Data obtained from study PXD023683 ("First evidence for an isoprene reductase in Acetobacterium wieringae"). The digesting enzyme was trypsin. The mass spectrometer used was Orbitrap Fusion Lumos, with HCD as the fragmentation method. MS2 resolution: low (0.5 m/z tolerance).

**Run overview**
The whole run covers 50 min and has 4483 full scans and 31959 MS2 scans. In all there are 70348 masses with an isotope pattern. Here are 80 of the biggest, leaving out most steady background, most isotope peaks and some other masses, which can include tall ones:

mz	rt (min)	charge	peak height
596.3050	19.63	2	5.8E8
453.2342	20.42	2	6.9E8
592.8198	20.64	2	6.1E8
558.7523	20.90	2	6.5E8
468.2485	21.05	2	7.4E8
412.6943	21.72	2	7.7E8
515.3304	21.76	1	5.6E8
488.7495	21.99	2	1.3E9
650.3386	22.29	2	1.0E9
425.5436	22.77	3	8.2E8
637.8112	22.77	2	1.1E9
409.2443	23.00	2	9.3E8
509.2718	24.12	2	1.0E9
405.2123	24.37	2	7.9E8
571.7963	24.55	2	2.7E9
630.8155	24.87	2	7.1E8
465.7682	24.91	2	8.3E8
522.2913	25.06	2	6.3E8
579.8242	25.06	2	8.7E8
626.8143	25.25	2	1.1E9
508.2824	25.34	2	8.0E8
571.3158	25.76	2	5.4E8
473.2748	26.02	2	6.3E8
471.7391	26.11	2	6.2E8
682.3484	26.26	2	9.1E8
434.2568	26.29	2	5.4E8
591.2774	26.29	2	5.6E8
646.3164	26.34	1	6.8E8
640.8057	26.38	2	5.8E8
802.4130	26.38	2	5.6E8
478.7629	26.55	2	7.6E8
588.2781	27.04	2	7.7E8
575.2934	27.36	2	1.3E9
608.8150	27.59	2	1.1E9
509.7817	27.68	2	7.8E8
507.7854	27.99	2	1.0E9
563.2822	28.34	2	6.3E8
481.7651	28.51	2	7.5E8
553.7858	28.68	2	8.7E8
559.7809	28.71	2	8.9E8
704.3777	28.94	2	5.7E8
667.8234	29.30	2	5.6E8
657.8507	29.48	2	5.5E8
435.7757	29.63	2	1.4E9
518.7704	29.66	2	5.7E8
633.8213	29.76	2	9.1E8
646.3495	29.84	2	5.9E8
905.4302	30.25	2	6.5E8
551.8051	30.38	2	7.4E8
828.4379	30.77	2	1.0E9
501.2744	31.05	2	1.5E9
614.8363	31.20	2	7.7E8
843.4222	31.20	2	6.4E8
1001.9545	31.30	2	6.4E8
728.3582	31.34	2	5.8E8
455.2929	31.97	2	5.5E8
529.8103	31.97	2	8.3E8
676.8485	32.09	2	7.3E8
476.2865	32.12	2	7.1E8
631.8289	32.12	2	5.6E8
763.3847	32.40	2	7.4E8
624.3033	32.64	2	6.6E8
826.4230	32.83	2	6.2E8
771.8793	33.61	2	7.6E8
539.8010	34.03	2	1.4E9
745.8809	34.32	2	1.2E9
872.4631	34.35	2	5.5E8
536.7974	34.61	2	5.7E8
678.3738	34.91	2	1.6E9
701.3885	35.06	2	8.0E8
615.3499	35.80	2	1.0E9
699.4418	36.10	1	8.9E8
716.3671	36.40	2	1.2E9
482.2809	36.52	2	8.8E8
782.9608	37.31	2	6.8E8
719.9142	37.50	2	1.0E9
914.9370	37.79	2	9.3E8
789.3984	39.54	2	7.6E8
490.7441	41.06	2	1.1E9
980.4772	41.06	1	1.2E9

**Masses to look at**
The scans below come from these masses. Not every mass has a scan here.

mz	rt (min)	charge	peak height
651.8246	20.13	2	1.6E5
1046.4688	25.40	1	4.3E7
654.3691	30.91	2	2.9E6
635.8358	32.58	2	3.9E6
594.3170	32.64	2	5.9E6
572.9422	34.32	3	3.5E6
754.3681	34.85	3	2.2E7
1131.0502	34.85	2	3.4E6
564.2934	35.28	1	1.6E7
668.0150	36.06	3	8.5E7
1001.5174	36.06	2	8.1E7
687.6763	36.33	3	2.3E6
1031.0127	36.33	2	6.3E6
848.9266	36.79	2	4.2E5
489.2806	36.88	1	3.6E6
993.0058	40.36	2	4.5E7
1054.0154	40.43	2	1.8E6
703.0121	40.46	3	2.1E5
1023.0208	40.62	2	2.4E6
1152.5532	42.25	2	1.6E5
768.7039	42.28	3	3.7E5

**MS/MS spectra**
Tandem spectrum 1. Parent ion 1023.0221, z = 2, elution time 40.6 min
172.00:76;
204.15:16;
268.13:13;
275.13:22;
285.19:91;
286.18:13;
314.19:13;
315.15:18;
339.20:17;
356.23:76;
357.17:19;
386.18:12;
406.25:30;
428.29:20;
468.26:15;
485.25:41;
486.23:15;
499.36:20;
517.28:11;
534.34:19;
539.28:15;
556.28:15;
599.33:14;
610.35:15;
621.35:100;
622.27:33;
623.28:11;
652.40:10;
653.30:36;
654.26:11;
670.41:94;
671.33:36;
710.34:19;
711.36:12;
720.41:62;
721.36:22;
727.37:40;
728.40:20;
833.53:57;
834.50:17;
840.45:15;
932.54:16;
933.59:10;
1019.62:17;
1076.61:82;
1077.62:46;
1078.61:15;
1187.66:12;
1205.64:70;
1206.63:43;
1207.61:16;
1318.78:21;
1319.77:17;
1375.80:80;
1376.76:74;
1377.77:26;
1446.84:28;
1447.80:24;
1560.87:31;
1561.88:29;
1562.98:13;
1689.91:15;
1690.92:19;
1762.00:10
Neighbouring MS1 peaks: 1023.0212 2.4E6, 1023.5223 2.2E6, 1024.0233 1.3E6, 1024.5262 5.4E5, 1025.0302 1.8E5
Assigned peaks: 204.15 y2 +GK | 275.13 y3 +A | 406.25 y4 +M | 534.34 y5 +Q | 621.35 y6 +S | 720.41 y7 +V | 833.53 y8 +I | 932.54 y9 +V | 1019.62 y10 +S | 1076.61 y11 +G | 539.28 y11²⁺ | 1205.64 y12 +E | 1318.78 y13 +L | 1375.80 y14 +G | 1446.84 y15 +A | 1560.87 y16 +N | 1689.91 y17 +E | 172.00 b1 +[Carbamyl]-Q | 285.19 b2 +I | 356.23 b3 +A | 485.25 b4 +E | 599.33 b5 +N | 670.41 b6 +A | 727.37 b7 +G | 840.45 b8 +L | 517.28 y5-NH3 | 1187.66 y12-H2O | 268.13 b2-NH3 | 339.20 b3-NH3 | 468.26 b4-NH3 | 652.40 b6-H2O | 653.30 b6-NH3 | 710.34 b7-NH3 | 357.17 b3 13C | 486.23 b4 13C | 622.27 y6 13C | 654.26 b6-NH3 13C | 671.33 b6 13C | 711.36 b7-NH3 13C | 721.36 y7 13C | 728.40 b7 13C | 834.50 y8 13C | 933.59 y9 13C | 1077.62 y11 13C | 1206.63 y12 13C | 1319.77 y13 13C | 1376.76 y14 13C | 1447.80 y15 13C | 1561.88 y16 13C | 1690.92 y17 13C
Peptide candidates: {"[Carbamyl]-QIAENAGLEGSVIVSQMAGK": "fairly high, 90%"}

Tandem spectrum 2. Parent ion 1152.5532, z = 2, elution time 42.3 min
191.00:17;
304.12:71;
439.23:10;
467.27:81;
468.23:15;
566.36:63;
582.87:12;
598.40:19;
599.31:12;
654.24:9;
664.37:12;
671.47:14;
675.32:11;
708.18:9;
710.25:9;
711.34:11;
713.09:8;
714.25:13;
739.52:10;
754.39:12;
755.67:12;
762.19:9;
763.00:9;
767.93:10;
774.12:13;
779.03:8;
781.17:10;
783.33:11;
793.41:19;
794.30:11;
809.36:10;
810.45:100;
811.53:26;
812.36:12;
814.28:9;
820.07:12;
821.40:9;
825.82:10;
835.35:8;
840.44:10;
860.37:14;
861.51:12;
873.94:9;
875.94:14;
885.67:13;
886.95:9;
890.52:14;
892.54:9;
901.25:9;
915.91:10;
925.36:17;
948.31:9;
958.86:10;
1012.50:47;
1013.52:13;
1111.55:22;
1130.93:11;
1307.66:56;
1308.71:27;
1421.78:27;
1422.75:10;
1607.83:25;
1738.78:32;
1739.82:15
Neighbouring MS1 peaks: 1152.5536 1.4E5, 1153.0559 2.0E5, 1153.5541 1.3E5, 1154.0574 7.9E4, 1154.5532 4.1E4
Assigned peaks: 598.40 y5 | 810.45 y7 +PD | 925.36 y8 +D | 1012.50 y9 +S | 1111.55 y10 +V | 1307.66 y12 +PV | 1421.78 y13 +N | 711.34 y13²⁺ | 1607.83 y15 +GE | 1738.78 y16 +M | 191.00 b1 +[Carbamyl]-F | 304.12 b2 +L | 467.27 b3 +Y | 566.36 b4 +V | 754.39 b6 +MG | 793.41 y7-NH3 | 439.23 a3 | 468.23 b3 13C | 794.30 y7-NH3 13C | 811.53 y7 13C | 1013.52 y9 13C | 1308.71 y12 13C | 1422.75 y13 13C | 1739.82 y16 13C
Peptide candidates: {"[Carbamyl]-FLYVMGENPVVSDPDTNHVK": "fairly high, 90%"}

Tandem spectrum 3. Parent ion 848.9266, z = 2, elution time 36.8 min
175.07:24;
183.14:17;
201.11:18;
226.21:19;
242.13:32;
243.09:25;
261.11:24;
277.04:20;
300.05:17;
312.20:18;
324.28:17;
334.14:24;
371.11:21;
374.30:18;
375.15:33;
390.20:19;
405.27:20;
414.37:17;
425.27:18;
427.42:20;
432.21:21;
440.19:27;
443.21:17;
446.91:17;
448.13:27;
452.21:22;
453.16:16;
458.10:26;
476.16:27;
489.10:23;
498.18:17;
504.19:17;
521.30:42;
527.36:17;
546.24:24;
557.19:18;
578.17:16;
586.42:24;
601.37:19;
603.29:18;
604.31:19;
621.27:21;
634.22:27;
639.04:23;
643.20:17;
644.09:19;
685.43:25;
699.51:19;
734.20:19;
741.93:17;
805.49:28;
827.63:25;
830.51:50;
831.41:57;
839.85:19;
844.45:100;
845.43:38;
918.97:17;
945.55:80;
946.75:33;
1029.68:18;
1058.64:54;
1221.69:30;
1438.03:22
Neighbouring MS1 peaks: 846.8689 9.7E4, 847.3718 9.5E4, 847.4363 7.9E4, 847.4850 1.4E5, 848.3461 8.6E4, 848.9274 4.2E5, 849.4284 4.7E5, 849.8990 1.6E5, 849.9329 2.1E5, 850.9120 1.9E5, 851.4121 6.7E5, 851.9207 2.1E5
Assigned peaks: 261.11 y2 +NK | 390.20 y3 +E | 521.30 y4 +M | 634.22 y5 +I | 844.45 y7 +PL | 945.55 y8 +T | 1058.64 y9 +I | 1221.69 y10 +Y | 375.15 b4 | 476.16 b5 +T | 504.19 y4-NH3 | 242.13 b3-H2O | 458.10 b5-H2O | 621.27 b6-H2O | 448.13 a5 | 839.85 precursor-H2O²⁺ | 845.43 y7 13C
Peptide candidates: {"TSADTYITPLIMENK": "high, 99%"}

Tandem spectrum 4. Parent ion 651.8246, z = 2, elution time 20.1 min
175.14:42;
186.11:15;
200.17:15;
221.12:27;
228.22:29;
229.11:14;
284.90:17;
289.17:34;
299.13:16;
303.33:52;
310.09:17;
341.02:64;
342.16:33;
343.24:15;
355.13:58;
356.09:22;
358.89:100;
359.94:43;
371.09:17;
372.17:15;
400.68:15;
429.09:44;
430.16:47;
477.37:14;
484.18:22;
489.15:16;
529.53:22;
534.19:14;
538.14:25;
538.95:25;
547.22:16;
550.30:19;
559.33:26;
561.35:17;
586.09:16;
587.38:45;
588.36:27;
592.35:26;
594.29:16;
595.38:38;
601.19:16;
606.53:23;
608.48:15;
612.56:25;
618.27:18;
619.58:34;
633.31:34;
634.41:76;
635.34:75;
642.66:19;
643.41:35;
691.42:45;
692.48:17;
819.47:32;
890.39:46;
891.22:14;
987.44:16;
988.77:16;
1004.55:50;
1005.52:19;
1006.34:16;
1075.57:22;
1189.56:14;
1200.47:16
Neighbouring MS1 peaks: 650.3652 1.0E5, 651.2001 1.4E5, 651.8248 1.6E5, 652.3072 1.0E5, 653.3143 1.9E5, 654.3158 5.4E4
Assigned peaks: 175.14 y1 +R | 303.33 y2 +K | 691.42 y6 | 819.47 y7 +Q | 890.39 y8 +A | 1004.55 y9 +N | 1075.57 y10 +A | 1189.56 y11 +N | 228.22 b2 +IN | 299.13 b3 +A | 484.18 b5 +NA | 587.38 y5-NH3 | 594.29 b6-H2O | 200.17 a2 | 595.38 y11²⁺ or b6-NH3 | 692.48 y6 13C | 891.22 y8 13C | 1005.52 y9 13C
Peptide candidates: {"INANAQSDADKR": "high, 99%"}

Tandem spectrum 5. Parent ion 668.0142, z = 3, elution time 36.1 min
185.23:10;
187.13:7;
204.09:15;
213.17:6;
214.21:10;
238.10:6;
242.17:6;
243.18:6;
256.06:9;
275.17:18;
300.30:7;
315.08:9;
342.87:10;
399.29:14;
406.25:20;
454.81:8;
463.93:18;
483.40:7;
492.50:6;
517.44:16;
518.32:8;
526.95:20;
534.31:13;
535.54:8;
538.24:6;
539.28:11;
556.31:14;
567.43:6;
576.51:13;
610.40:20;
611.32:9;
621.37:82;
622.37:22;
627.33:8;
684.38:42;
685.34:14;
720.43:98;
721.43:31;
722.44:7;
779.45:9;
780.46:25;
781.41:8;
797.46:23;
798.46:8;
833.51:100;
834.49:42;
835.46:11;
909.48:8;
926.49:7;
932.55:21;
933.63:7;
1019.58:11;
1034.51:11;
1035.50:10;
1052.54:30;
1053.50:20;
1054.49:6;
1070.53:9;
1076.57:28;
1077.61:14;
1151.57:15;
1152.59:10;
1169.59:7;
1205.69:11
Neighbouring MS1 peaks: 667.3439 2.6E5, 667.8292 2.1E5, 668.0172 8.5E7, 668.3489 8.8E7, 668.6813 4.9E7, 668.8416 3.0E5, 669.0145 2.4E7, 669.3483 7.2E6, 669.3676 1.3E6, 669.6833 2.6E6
Relative to scan 1, the neutral mass is about 43.01 Da lighter. Recurring here: that scan's y5, y6, y7, y8, y9, y10, y11 and y12. Moved by the same mass: scan 1's b2 to 242.17, b5 to 556.31, b6 to 627.33, b7 to 684.38, b8 to 797.46.
Assigned peaks: 204.09 y2 +GK | 275.17 y3 +A | 406.25 y4 +M | 534.31 y5 +Q | 621.37 y6 +S | 720.43 y7 +V | 833.51 y8 +I | 932.55 y9 +V | 1019.58 y10 +S | 1076.57 y11 +G | 1205.69 y12 +E | 242.17 b2 +QI | 556.31 b5 +AEN | 627.33 b6 +A | 684.38 b7 +G | 342.87 b7²⁺ | 797.46 b8 +L | 399.29 b8²⁺ | 926.49 b9 +E | 463.93 b9²⁺ | 492.50 b10²⁺ +G | 1070.53 b11 +S | 1169.59 b12 +V | 187.13 y2-NH3 | 538.24 b5-H2O | 610.40 b6-NH3 | 779.45 b8-H2O | 780.46 b8-NH3 | 909.48 b9-NH3 | 483.40 b10-H2O²⁺ | 1052.54 b11-H2O | 526.95 b11-H2O²⁺ | 1151.57 b12-H2O | 576.51 b12-H2O²⁺ | 214.21 a2 | 539.28 b5-NH3 or y11²⁺ | 611.32 b6-NH3 13C | 622.37 y6 13C | 685.34 b7 13C | 721.43 y7 13C | 781.41 b8-NH3 13C | 798.46 b8 13C | 834.49 y8 13C | 933.63 y9 13C | 1053.50 b11-H2O 13C | 1077.61 y11 13C | 1152.59 b12-H2O 13C
Peptide candidates: {"QIAENAGLEGSVIVSQMAGK": "high, 99%"}

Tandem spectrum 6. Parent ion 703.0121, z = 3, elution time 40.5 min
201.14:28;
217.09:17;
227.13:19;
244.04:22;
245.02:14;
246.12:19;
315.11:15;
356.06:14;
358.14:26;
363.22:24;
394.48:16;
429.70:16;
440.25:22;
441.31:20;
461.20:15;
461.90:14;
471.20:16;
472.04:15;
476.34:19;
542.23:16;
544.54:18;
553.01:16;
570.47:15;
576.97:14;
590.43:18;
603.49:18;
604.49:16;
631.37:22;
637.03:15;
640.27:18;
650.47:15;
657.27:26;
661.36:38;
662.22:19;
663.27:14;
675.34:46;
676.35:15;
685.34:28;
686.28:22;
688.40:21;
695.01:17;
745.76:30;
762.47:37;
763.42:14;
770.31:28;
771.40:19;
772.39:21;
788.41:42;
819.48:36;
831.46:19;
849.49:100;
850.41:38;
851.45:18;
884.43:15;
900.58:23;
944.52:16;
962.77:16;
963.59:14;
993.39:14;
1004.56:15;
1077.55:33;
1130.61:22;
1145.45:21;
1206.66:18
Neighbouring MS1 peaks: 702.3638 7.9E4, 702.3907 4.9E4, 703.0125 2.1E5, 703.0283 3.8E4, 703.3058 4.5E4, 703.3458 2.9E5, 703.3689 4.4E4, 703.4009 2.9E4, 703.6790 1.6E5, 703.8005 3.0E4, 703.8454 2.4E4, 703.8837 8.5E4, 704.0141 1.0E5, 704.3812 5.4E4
Assigned peaks: 363.22 y3 +SEK | 476.34 y4 +I | 661.36 y6 +GQ | 762.47 y7 +T | 849.49 y8 +S | 1077.55 y10 +DI | 1206.66 y11 +E | 246.12 b2 +MN | 675.34 b7 | 788.41 b8 +L | 831.46 y8-H2O | 944.52 y9-H2O | 471.20 b5-H2O | 542.23 b6-H2O | 657.27 b7-H2O | 884.43 b9-NH3 | 662.22 y6 13C | 676.35 b7 13C | 763.42 y7 13C | 850.41 y8 13C
Peptide candidates: {"MNATAADLLEDISTGQISEK": "high, 99%"}

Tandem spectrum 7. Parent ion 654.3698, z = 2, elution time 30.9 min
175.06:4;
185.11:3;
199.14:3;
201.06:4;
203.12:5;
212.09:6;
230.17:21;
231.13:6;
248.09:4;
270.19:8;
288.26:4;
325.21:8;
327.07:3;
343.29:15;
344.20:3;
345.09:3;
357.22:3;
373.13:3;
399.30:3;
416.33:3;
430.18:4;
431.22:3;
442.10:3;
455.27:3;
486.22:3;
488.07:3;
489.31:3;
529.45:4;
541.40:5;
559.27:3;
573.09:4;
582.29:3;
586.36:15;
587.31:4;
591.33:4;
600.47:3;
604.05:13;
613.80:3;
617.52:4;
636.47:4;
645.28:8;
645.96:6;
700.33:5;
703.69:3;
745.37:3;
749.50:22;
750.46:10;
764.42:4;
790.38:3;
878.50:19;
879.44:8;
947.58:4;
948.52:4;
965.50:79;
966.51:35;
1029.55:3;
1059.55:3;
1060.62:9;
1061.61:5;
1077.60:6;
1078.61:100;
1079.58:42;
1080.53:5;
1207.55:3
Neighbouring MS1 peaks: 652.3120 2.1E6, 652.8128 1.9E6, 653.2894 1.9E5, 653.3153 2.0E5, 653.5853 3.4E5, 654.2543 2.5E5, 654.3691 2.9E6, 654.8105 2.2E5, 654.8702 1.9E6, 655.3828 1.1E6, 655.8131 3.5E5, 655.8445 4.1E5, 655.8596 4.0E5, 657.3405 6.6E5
Assigned peaks: 175.06 y1 +R | 288.26 y2 +L | 416.33 y3 +Q | 529.45 y4 +L | 586.36 y5 +G | 749.50 y6 +Y | 878.50 y7 +E | 965.50 y8 +S | 1078.61 y9 +L | 604.05 y10²⁺ +K | 230.17 b2 +TK | 343.29 b3 +L | 559.27 b5 +SE | 270.19 y2-H2O | 399.30 y3-NH3 | 947.58 y8-H2O | 948.52 y8-NH3 | 1060.62 y9-H2O | 212.09 b2-H2O | 325.21 b3-H2O | 541.40 b5-H2O | 645.28 precursor-H2O²⁺ | 587.31 y5 13C | 750.46 y6 13C | 879.44 y7 13C | 966.51 y8 13C | 1079.58 y9 13C
Peptide candidates: {"TKLSEYGLQLR": "high, 99%"}

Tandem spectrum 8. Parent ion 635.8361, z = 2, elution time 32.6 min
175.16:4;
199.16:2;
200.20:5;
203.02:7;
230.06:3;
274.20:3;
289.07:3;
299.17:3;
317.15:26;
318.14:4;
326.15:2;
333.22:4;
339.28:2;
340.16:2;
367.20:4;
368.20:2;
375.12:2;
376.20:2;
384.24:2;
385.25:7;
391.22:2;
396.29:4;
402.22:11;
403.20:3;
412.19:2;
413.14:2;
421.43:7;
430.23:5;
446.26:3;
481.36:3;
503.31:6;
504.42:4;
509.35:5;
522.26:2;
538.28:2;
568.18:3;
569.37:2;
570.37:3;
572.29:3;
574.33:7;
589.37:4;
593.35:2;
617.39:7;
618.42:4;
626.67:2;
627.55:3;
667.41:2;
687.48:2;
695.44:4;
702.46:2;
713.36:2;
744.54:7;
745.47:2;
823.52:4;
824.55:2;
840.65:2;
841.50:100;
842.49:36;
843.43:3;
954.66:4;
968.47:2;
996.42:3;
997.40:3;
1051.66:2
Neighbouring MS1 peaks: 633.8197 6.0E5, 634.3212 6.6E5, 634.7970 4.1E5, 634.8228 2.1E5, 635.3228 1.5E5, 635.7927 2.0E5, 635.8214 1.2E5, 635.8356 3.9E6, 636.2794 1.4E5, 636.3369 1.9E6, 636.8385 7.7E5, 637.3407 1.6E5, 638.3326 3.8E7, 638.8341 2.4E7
Assigned peaks: 333.22 y3 +GEK | 446.26 y4 +I | 503.31 y5 +G | 574.33 y6 +A | 687.48 y7 +I | 744.54 y8 +G | 841.50 y9 +P | 954.66 y10 +I | 203.02 b2 +SD | 317.15 b3 +N | 430.23 b4 +I | 823.52 y9-H2O | 299.17 b3-H2O | 412.19 b4-H2O | 509.35 b5-H2O | 175.16 a2 | 289.07 a3 | 402.22 a4 | 745.47 y8 13C | 842.49 y9 13C
Peptide candidates: {"SDNIPGIAGIGEK": "high, 99%"}

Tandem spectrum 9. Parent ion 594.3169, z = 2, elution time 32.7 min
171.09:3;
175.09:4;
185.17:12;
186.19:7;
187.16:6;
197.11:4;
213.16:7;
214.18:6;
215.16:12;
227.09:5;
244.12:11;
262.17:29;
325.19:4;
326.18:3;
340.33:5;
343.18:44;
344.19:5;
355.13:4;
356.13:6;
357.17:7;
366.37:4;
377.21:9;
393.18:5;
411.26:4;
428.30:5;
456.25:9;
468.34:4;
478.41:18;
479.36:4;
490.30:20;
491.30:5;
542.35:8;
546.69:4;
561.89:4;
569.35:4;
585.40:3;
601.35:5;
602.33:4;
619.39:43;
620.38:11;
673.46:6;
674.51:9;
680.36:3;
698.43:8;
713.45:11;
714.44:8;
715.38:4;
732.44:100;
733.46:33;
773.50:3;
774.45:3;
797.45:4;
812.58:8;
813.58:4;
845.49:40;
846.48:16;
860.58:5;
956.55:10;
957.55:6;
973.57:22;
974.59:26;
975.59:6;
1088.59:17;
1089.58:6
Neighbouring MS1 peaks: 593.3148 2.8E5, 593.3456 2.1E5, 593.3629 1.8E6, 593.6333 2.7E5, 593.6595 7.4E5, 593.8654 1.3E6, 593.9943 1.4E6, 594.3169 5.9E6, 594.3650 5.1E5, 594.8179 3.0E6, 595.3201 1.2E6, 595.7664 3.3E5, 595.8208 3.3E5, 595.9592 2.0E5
Assigned peaks: 175.09 y1 +R | 262.17 y2 +S | 377.21 y3 +D | 490.30 y4 +L | 619.39 y5 +E | 732.44 y6 +L | 845.49 y7 +I | 973.57 y8 +Q | 1088.59 y9 +D | 215.16 b2 +VD | 343.18 b3 +Q | 456.25 b4 +I | 569.35 b5 +L | 698.43 b6 +E | 244.12 y2-H2O | 601.35 y5-H2O | 956.55 y8-NH3 | 478.41 y8-H2O²⁺ | 197.11 b2-H2O | 325.19 b3-H2O | 680.36 b6-H2O | 428.30 a4 | 585.40 precursor-H2O²⁺ | 491.30 y4 13C | 620.38 y5 13C | 733.46 y6 13C | 846.48 y7 13C | 957.55 y8-NH3 13C | 1089.58 y9 13C
Peptide candidates: {"VDQILELDSR": "high, 99%"}

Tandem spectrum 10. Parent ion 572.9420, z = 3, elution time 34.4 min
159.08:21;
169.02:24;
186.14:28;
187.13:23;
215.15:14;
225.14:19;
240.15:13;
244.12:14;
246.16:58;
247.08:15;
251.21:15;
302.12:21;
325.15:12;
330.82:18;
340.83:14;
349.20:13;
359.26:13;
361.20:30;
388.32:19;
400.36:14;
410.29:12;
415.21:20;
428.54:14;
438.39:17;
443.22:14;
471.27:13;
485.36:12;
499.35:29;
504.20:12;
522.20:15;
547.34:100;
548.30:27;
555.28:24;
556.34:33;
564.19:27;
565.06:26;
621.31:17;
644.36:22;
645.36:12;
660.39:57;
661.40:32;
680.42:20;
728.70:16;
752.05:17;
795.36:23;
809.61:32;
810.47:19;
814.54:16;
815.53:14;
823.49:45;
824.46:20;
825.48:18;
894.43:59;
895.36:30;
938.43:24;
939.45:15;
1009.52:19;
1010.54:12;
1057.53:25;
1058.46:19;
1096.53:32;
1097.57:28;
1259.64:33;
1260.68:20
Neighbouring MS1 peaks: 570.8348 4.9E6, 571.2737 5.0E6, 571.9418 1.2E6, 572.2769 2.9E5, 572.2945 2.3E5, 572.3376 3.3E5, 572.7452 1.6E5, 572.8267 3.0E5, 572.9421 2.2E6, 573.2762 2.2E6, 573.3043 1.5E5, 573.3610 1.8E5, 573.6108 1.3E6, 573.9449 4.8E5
Assigned peaks: 246.16 y2 +VK | 361.20 y3 +D | 547.34 y4 +W | 660.39 y5 +L | 330.82 y5²⁺ | 823.49 y6 +Y | 938.43 y7 +D | 1009.52 y8 +A | 1096.53 y9 +S | 1259.64 y10 +Y | 752.05 y12²⁺ +DK | 809.61 y13²⁺ +D | 215.15 b2 +VD | 621.31 b5 +DKY | 894.43 b8 +SAD | 1057.53 b9 +Y | 159.08 imm. W | 548.30 y4 13C | 661.40 y5 13C | 824.46 y6 13C | 895.36 b8 13C | 939.45 y7 13C | 1010.54 y8 13C | 1058.46 b9 13C | 1097.57 y9 13C | 1260.68 y10 13C
Peptide candidates: {"VDDKYSADYLWDVK": "high, 99%"}

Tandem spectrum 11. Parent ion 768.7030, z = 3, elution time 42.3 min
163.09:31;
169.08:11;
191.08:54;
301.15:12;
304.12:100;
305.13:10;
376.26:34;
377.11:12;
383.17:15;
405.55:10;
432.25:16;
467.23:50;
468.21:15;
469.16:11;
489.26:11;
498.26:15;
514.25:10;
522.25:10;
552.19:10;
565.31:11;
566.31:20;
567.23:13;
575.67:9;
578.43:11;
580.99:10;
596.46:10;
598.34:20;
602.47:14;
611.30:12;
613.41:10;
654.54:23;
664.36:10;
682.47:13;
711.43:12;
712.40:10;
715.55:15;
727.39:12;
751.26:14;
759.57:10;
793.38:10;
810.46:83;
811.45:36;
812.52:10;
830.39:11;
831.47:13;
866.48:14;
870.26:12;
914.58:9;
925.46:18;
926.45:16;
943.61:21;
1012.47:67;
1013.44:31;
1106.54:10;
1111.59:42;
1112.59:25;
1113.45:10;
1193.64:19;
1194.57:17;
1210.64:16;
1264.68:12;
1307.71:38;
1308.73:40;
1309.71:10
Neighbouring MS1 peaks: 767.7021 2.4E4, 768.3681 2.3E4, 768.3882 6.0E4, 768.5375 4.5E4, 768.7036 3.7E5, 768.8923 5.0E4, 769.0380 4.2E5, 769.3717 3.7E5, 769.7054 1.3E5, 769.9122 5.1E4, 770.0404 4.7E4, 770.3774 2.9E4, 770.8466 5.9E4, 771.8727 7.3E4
Same neutral mass as scan 2, at another charge and at about the same time. Shared peaks include scan 2's b4, y5, y7, y8, y9, y10, y12 and y13²⁺.
Assigned peaks: 383.17 y3 +HVK | 598.34 y5 +TN | 810.46 y7 +PD | 925.46 y8 +D | 1012.47 y9 +S | 1111.59 y10 +V | 1210.64 y11 +V | 1307.71 y12 +P | 654.54 y12²⁺ | 711.43 y13²⁺ +N | 870.26 y16²⁺ +MGE | 613.41 y17³⁺ +V | 191.08 b1 +[Carbamyl]-F | 304.12 b2 +L | 467.23 b3 +Y | 566.31 b4 +V | 1193.64 b10 | 793.38 y7-NH3 | 163.09 a1 | 468.21 b3 13C | 811.45 y7 13C | 1013.44 y9 13C | 1112.59 y10 13C | 1194.57 b10 13C
Peptide candidates: {"[Carbamyl]-FLYVMGENPVVSDPDTNHVK": "fairly high, 90%"}

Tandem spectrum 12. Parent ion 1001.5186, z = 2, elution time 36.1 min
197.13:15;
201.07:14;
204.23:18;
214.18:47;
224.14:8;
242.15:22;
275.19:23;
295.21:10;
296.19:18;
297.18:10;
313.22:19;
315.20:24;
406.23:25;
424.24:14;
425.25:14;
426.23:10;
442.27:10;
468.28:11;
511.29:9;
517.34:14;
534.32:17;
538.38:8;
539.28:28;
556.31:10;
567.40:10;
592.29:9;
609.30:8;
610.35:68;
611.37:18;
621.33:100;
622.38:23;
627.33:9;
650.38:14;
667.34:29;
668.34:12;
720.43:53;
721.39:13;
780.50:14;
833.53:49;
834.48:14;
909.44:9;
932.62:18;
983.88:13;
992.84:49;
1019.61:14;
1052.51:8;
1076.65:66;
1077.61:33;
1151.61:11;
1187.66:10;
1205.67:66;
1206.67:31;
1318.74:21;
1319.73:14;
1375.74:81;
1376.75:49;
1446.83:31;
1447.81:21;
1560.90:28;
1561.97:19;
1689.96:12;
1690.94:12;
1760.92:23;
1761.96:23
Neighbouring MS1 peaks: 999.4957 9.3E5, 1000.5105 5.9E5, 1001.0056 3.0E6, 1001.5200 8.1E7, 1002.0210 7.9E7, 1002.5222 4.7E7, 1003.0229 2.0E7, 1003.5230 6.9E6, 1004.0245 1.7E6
The same neutral mass as scan 5, in a different charge state and at about the same time. Recurring here: scan 5's y5, y6, y7, y8, y9, y10, y11 and y12.
Assigned peaks: 204.23 y2 +GK | 275.19 y3 +A | 406.23 y4 +M | 534.32 y5 +Q | 621.33 y6 +S | 720.43 y7 +V | 833.53 y8 +I | 932.62 y9 +V | 1019.61 y10 +S | 1076.65 y11 +G | 1205.67 y12 +E | 1318.74 y13 +L | 1375.74 y14 +G | 1446.83 y15 +A | 1560.90 y16 +N | 1689.96 y17 +E | 1760.92 y18 +A | 242.15 b2 +QI | 313.22 b3 +A | 442.27 b4 +E | 556.31 b5 +N | 627.33 b6 +A | 517.34 y5-NH3 | 1187.66 y12-H2O | 224.14 b2-H2O | 295.21 b3-H2O | 296.19 b3-NH3 | 424.24 b4-H2O | 425.25 b4-NH3 | 538.38 b5-H2O | 539.28 b5-NH3 | 609.30 b6-H2O | 610.35 b6-NH3 | 667.34 b7-NH3 | 780.50 b8-NH3 | 909.44 b9-NH3 | 1052.51 b11-H2O | 1151.61 b12-H2O | 214.18 a2 | 992.84 precursor-H2O²⁺ | 611.37 b6-NH3 13C | 622.38 y6 13C | 668.34 b7-NH3 13C | 721.39 y7 13C | 834.48 y8 13C | 1077.61 y11 13C | 1206.67 y12 13C | 1319.73 y13 13C | 1376.75 y14 13C | 1447.81 y15 13C | 1561.97 y16 13C | 1690.94 y17 13C | 1761.96 y18 13C
Peptide candidates: {"QIAENAGLEGSVIVSQMAGK": "high, 99%"}

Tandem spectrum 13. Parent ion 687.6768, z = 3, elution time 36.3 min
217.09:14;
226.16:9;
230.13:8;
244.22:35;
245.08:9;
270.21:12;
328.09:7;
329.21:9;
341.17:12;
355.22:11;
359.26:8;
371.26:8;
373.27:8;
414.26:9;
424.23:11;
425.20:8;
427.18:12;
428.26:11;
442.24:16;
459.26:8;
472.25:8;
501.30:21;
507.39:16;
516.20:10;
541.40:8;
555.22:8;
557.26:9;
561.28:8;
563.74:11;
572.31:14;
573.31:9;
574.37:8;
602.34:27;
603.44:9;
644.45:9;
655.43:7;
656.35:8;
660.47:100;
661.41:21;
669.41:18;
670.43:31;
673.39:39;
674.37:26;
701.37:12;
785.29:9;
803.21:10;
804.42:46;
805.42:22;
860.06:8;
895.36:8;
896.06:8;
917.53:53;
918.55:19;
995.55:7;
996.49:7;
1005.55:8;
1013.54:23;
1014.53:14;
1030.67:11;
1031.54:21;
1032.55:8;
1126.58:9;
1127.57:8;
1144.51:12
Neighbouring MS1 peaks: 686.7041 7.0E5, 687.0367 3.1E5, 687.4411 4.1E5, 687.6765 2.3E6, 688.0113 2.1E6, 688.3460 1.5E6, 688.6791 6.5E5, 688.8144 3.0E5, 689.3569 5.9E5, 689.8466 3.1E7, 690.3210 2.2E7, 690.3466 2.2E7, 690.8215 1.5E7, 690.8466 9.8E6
Assigned peaks: 244.22 y2 +PK | 373.27 y3 +E | 501.30 y5 +GA | 602.34 y6 +T | 673.39 y7 +A | 804.42 y8 +M | 917.53 y9 +I | 1030.67 y10 +I | 217.09 b2 +TD | 459.26 b5 +AGN | 230.13 b5²⁺ | 572.31 b6 +L | 701.37 b7 +E | 1031.54 b10 +TQT | 1144.51 b11 +I | 226.16 y2-H2O | 355.22 y3-H2O | 655.43 y7-H2O | 656.35 y7-NH3 | 270.21 b3-H2O | 442.24 b5-NH3 | 1126.58 b11-H2O | 516.20 b10²⁺ or y10²⁺ | 1013.54 y10-NH3 or b10-H2O | 603.44 y6 13C | 805.42 y8 13C | 918.55 y9 13C | 1032.55 b10 13C | 1127.57 b11-H2O 13C
Peptide candidates: {"TDAGNLETQTIIMATGAEPK": "high, 99%"}

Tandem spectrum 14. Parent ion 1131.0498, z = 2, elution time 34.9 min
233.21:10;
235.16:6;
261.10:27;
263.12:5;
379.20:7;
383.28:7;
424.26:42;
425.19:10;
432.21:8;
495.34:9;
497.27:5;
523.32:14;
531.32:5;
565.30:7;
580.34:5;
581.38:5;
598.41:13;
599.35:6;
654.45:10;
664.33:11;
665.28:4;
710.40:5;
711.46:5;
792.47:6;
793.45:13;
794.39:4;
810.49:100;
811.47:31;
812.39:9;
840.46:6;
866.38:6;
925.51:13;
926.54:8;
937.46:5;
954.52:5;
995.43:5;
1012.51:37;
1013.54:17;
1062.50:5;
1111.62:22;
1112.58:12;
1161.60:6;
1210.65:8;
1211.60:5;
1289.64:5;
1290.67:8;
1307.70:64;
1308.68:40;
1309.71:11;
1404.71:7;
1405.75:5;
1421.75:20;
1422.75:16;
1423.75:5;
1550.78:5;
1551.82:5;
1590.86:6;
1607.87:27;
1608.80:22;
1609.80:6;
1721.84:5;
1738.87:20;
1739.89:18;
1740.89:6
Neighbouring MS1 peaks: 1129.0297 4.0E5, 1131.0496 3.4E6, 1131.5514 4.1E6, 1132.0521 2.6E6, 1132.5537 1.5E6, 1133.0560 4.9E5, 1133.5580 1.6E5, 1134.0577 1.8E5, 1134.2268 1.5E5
Against scan 11, this peptide measures about 43.00 Da lighter. Recurring here: that scan's y3, y5, y7, y8, y9, y10, y11 and y12. Moved by the same mass: scan 11's b2 to 261.10, b3 to 424.26, b4 to 523.32.
Assigned peaks: 383.28 y3 +HVK | 497.27 y4 +N | 598.41 y5 +T | 810.49 y7 +PD | 925.51 y8 +D | 1012.51 y9 +S | 1111.62 y10 +V | 1210.65 y11 +V | 1307.70 y12 +P | 1421.75 y13 +N | 1550.78 y14 +E | 1607.87 y15 +G | 1738.87 y16 +M | 261.10 b2 +FL | 424.26 b3 +Y | 523.32 b4 +V | 654.45 b5 +M | 711.46 b6 +G | 840.46 b7 +E | 954.52 b8 +N | 580.34 y5-H2O | 581.38 y5-NH3 | 792.47 y7-H2O | 793.45 y7-NH3 | 995.43 y9-NH3 | 1289.64 y12-H2O | 1290.67 y12-NH3 | 1404.71 y13-NH3 | 1590.86 y15-NH3 | 1721.84 y16-NH3 | 937.46 b8-NH3 | 233.21 a2 | 495.34 a4 | 425.19 b3 13C | 599.35 y5 13C | 794.39 y7-NH3 13C | 811.47 y7 13C | 1013.54 y9 13C | 1112.58 y10 13C | 1211.60 y11 13C | 1308.68 y12 13C | 1405.75 y13-NH3 13C | 1422.75 y13 13C | 1551.82 y14 13C | 1608.80 y15 13C | 1739.89 y16 13C
Peptide candidates: {"FLYVMGENPVVSDPDTNHVK": "high, 99%"}

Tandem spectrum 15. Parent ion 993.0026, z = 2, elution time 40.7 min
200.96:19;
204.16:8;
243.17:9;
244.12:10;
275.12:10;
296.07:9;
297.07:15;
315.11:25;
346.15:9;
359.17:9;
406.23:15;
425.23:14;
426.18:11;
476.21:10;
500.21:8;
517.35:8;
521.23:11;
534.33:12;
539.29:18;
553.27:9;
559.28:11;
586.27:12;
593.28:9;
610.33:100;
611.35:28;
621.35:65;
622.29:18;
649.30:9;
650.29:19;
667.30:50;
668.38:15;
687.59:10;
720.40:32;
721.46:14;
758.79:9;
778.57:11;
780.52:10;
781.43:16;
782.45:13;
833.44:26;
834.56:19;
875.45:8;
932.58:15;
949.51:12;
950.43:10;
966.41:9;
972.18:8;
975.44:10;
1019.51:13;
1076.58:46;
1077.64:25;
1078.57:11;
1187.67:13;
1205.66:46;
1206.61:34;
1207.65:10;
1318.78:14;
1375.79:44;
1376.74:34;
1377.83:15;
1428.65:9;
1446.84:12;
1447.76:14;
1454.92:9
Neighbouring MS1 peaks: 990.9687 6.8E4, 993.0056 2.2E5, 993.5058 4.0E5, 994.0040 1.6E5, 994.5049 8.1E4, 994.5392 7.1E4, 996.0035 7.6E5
Relative to scan 5, the neutral mass is about 17.03 Da lighter. Shared peaks include scan 5's y5, y6, y7, y8, y9, y10, y11 and y12. Moved by the same mass: that scan's b5 to 539.29, b6 to 610.33, b7 to 667.30, b8 to 780.52.
Assigned peaks: 204.16 y2 +GK | 275.12 y3 +A | 406.23 y4 +M | 534.33 y5 +Q | 621.35 y6 +S | 720.40 y7 +V | 833.44 y8 +I | 932.58 y9 +V | 1019.51 y10 +S | 1076.58 y11 +G | 1205.66 y12 +E | 1318.78 y13 +L | 1375.79 y14 +G | 1446.84 y15 +A | 296.07 b3 +[Gln->pyro-Glu]-QIA | 425.23 b4 +E | 539.29 b5 +N | 610.33 b6 +A | 667.30 b7 +G | 780.52 b8 +L | 966.41 b10 +EG | 517.35 y5-NH3 | 1187.67 y12-H2O | 521.23 b5-H2O | 593.28 b6-NH3 | 649.30 b7-H2O | 650.29 b7-NH3 | 949.51 b10-NH3 | 611.35 b6 13C | 622.29 y6 13C | 668.38 b7 13C | 721.46 y7 13C | 1077.64 y11 13C | 1206.61 y12 13C | 1376.74 y14 13C
Peptide candidates: {"[Gln->pyro-Glu]-QIAENAGLEGSVIVSQMAGK": "high, 99%"}

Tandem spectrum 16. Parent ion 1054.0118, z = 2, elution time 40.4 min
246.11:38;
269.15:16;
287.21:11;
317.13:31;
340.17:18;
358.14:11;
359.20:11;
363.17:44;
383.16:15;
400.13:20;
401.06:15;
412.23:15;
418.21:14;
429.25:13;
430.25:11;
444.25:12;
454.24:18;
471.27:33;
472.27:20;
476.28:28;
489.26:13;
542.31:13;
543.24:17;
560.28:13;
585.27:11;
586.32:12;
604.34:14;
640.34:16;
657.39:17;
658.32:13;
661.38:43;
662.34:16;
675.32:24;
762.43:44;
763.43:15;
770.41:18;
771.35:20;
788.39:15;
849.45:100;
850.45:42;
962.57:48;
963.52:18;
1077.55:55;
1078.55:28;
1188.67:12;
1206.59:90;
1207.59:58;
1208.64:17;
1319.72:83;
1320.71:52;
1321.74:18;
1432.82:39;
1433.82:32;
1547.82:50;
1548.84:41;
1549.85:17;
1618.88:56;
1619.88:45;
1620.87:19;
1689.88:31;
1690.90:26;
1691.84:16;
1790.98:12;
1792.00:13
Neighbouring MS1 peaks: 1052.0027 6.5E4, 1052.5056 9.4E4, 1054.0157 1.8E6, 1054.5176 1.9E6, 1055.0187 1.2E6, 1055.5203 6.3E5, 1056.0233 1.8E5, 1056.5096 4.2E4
Same neutral mass as scan 6, at another charge and at about the same time. The peaks in common include that scan's b8, y3, y4, y6, y7, y8, y10 and y11.
Assigned peaks: 363.17 y3 +SEK | 476.28 y4 +I | 604.34 y5 +Q | 661.38 y6 +G | 762.43 y7 +T | 849.45 y8 +S | 962.57 y9 +I | 1077.55 y10 +D | 1206.59 y11 +E | 1319.72 y12 +L | 1432.82 y13 +L | 1547.82 y14 +D | 1618.88 y15 +A | 1689.88 y16 +A | 1790.98 y17 +T | 246.11 b2 +MN | 317.13 b3 +A | 418.21 b4 +T | 489.26 b5 +A | 560.28 b6 +A | 675.32 b7 +D | 788.39 b8 +L | 586.32 y5-H2O | 1188.67 y11-H2O | 400.13 b4-H2O | 471.27 b5-H2O | 542.31 b6-H2O | 543.24 b6-NH3 | 657.39 b7-H2O | 770.41 b8-H2O | 771.35 b8-NH3 | 662.34 y6 13C | 763.43 y7 13C | 850.45 y8 13C | 963.52 y9 13C | 1078.55 y10 13C | 1207.59 y11 13C | 1320.71 y12 13C | 1433.82 y13 13C | 1548.84 y14 13C | 1619.88 y15 13C | 1690.90 y16 13C | 1792.00 y17 13C
Peptide candidates: {"MNATAADLLEDISTGQISEK": "high, 99%"}

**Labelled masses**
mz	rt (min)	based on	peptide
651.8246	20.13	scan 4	INANAQSDADKR
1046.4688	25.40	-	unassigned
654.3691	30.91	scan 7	TKLSEYGLQLR
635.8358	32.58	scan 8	SDNIPGIAGIGEK
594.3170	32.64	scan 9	VDQILELDSR
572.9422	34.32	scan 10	VDDKYSADYLWDVK
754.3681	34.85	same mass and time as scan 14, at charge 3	FLYVMGENPVVSDPDTNHVK
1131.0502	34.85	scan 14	FLYVMGENPVVSDPDTNHVK
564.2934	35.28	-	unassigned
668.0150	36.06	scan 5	QIAENAGLEGSVIVSQMAGK
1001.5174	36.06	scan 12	QIAENAGLEGSVIVSQMAGK
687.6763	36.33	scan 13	TDAGNLETQTIIMATGAEPK
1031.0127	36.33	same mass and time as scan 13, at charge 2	TDAGNLETQTIIMATGAEPK
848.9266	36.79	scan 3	TSADTYITPLIMENK
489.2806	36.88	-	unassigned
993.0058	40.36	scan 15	[Gln->pyro-Glu]-QIAENAGLEGSVIVSQMAGK
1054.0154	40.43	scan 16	MNATAADLLEDISTGQISEK
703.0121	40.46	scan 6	MNATAADLLEDISTGQISEK
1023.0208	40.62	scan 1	[Carbamyl]-QIAENAGLEGSVIVSQMAGK
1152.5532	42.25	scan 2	[Carbamyl]-FLYVMGENPVVSDPDTNHVK
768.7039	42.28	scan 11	[Carbamyl]-FLYVMGENPVVSDPDTNHVK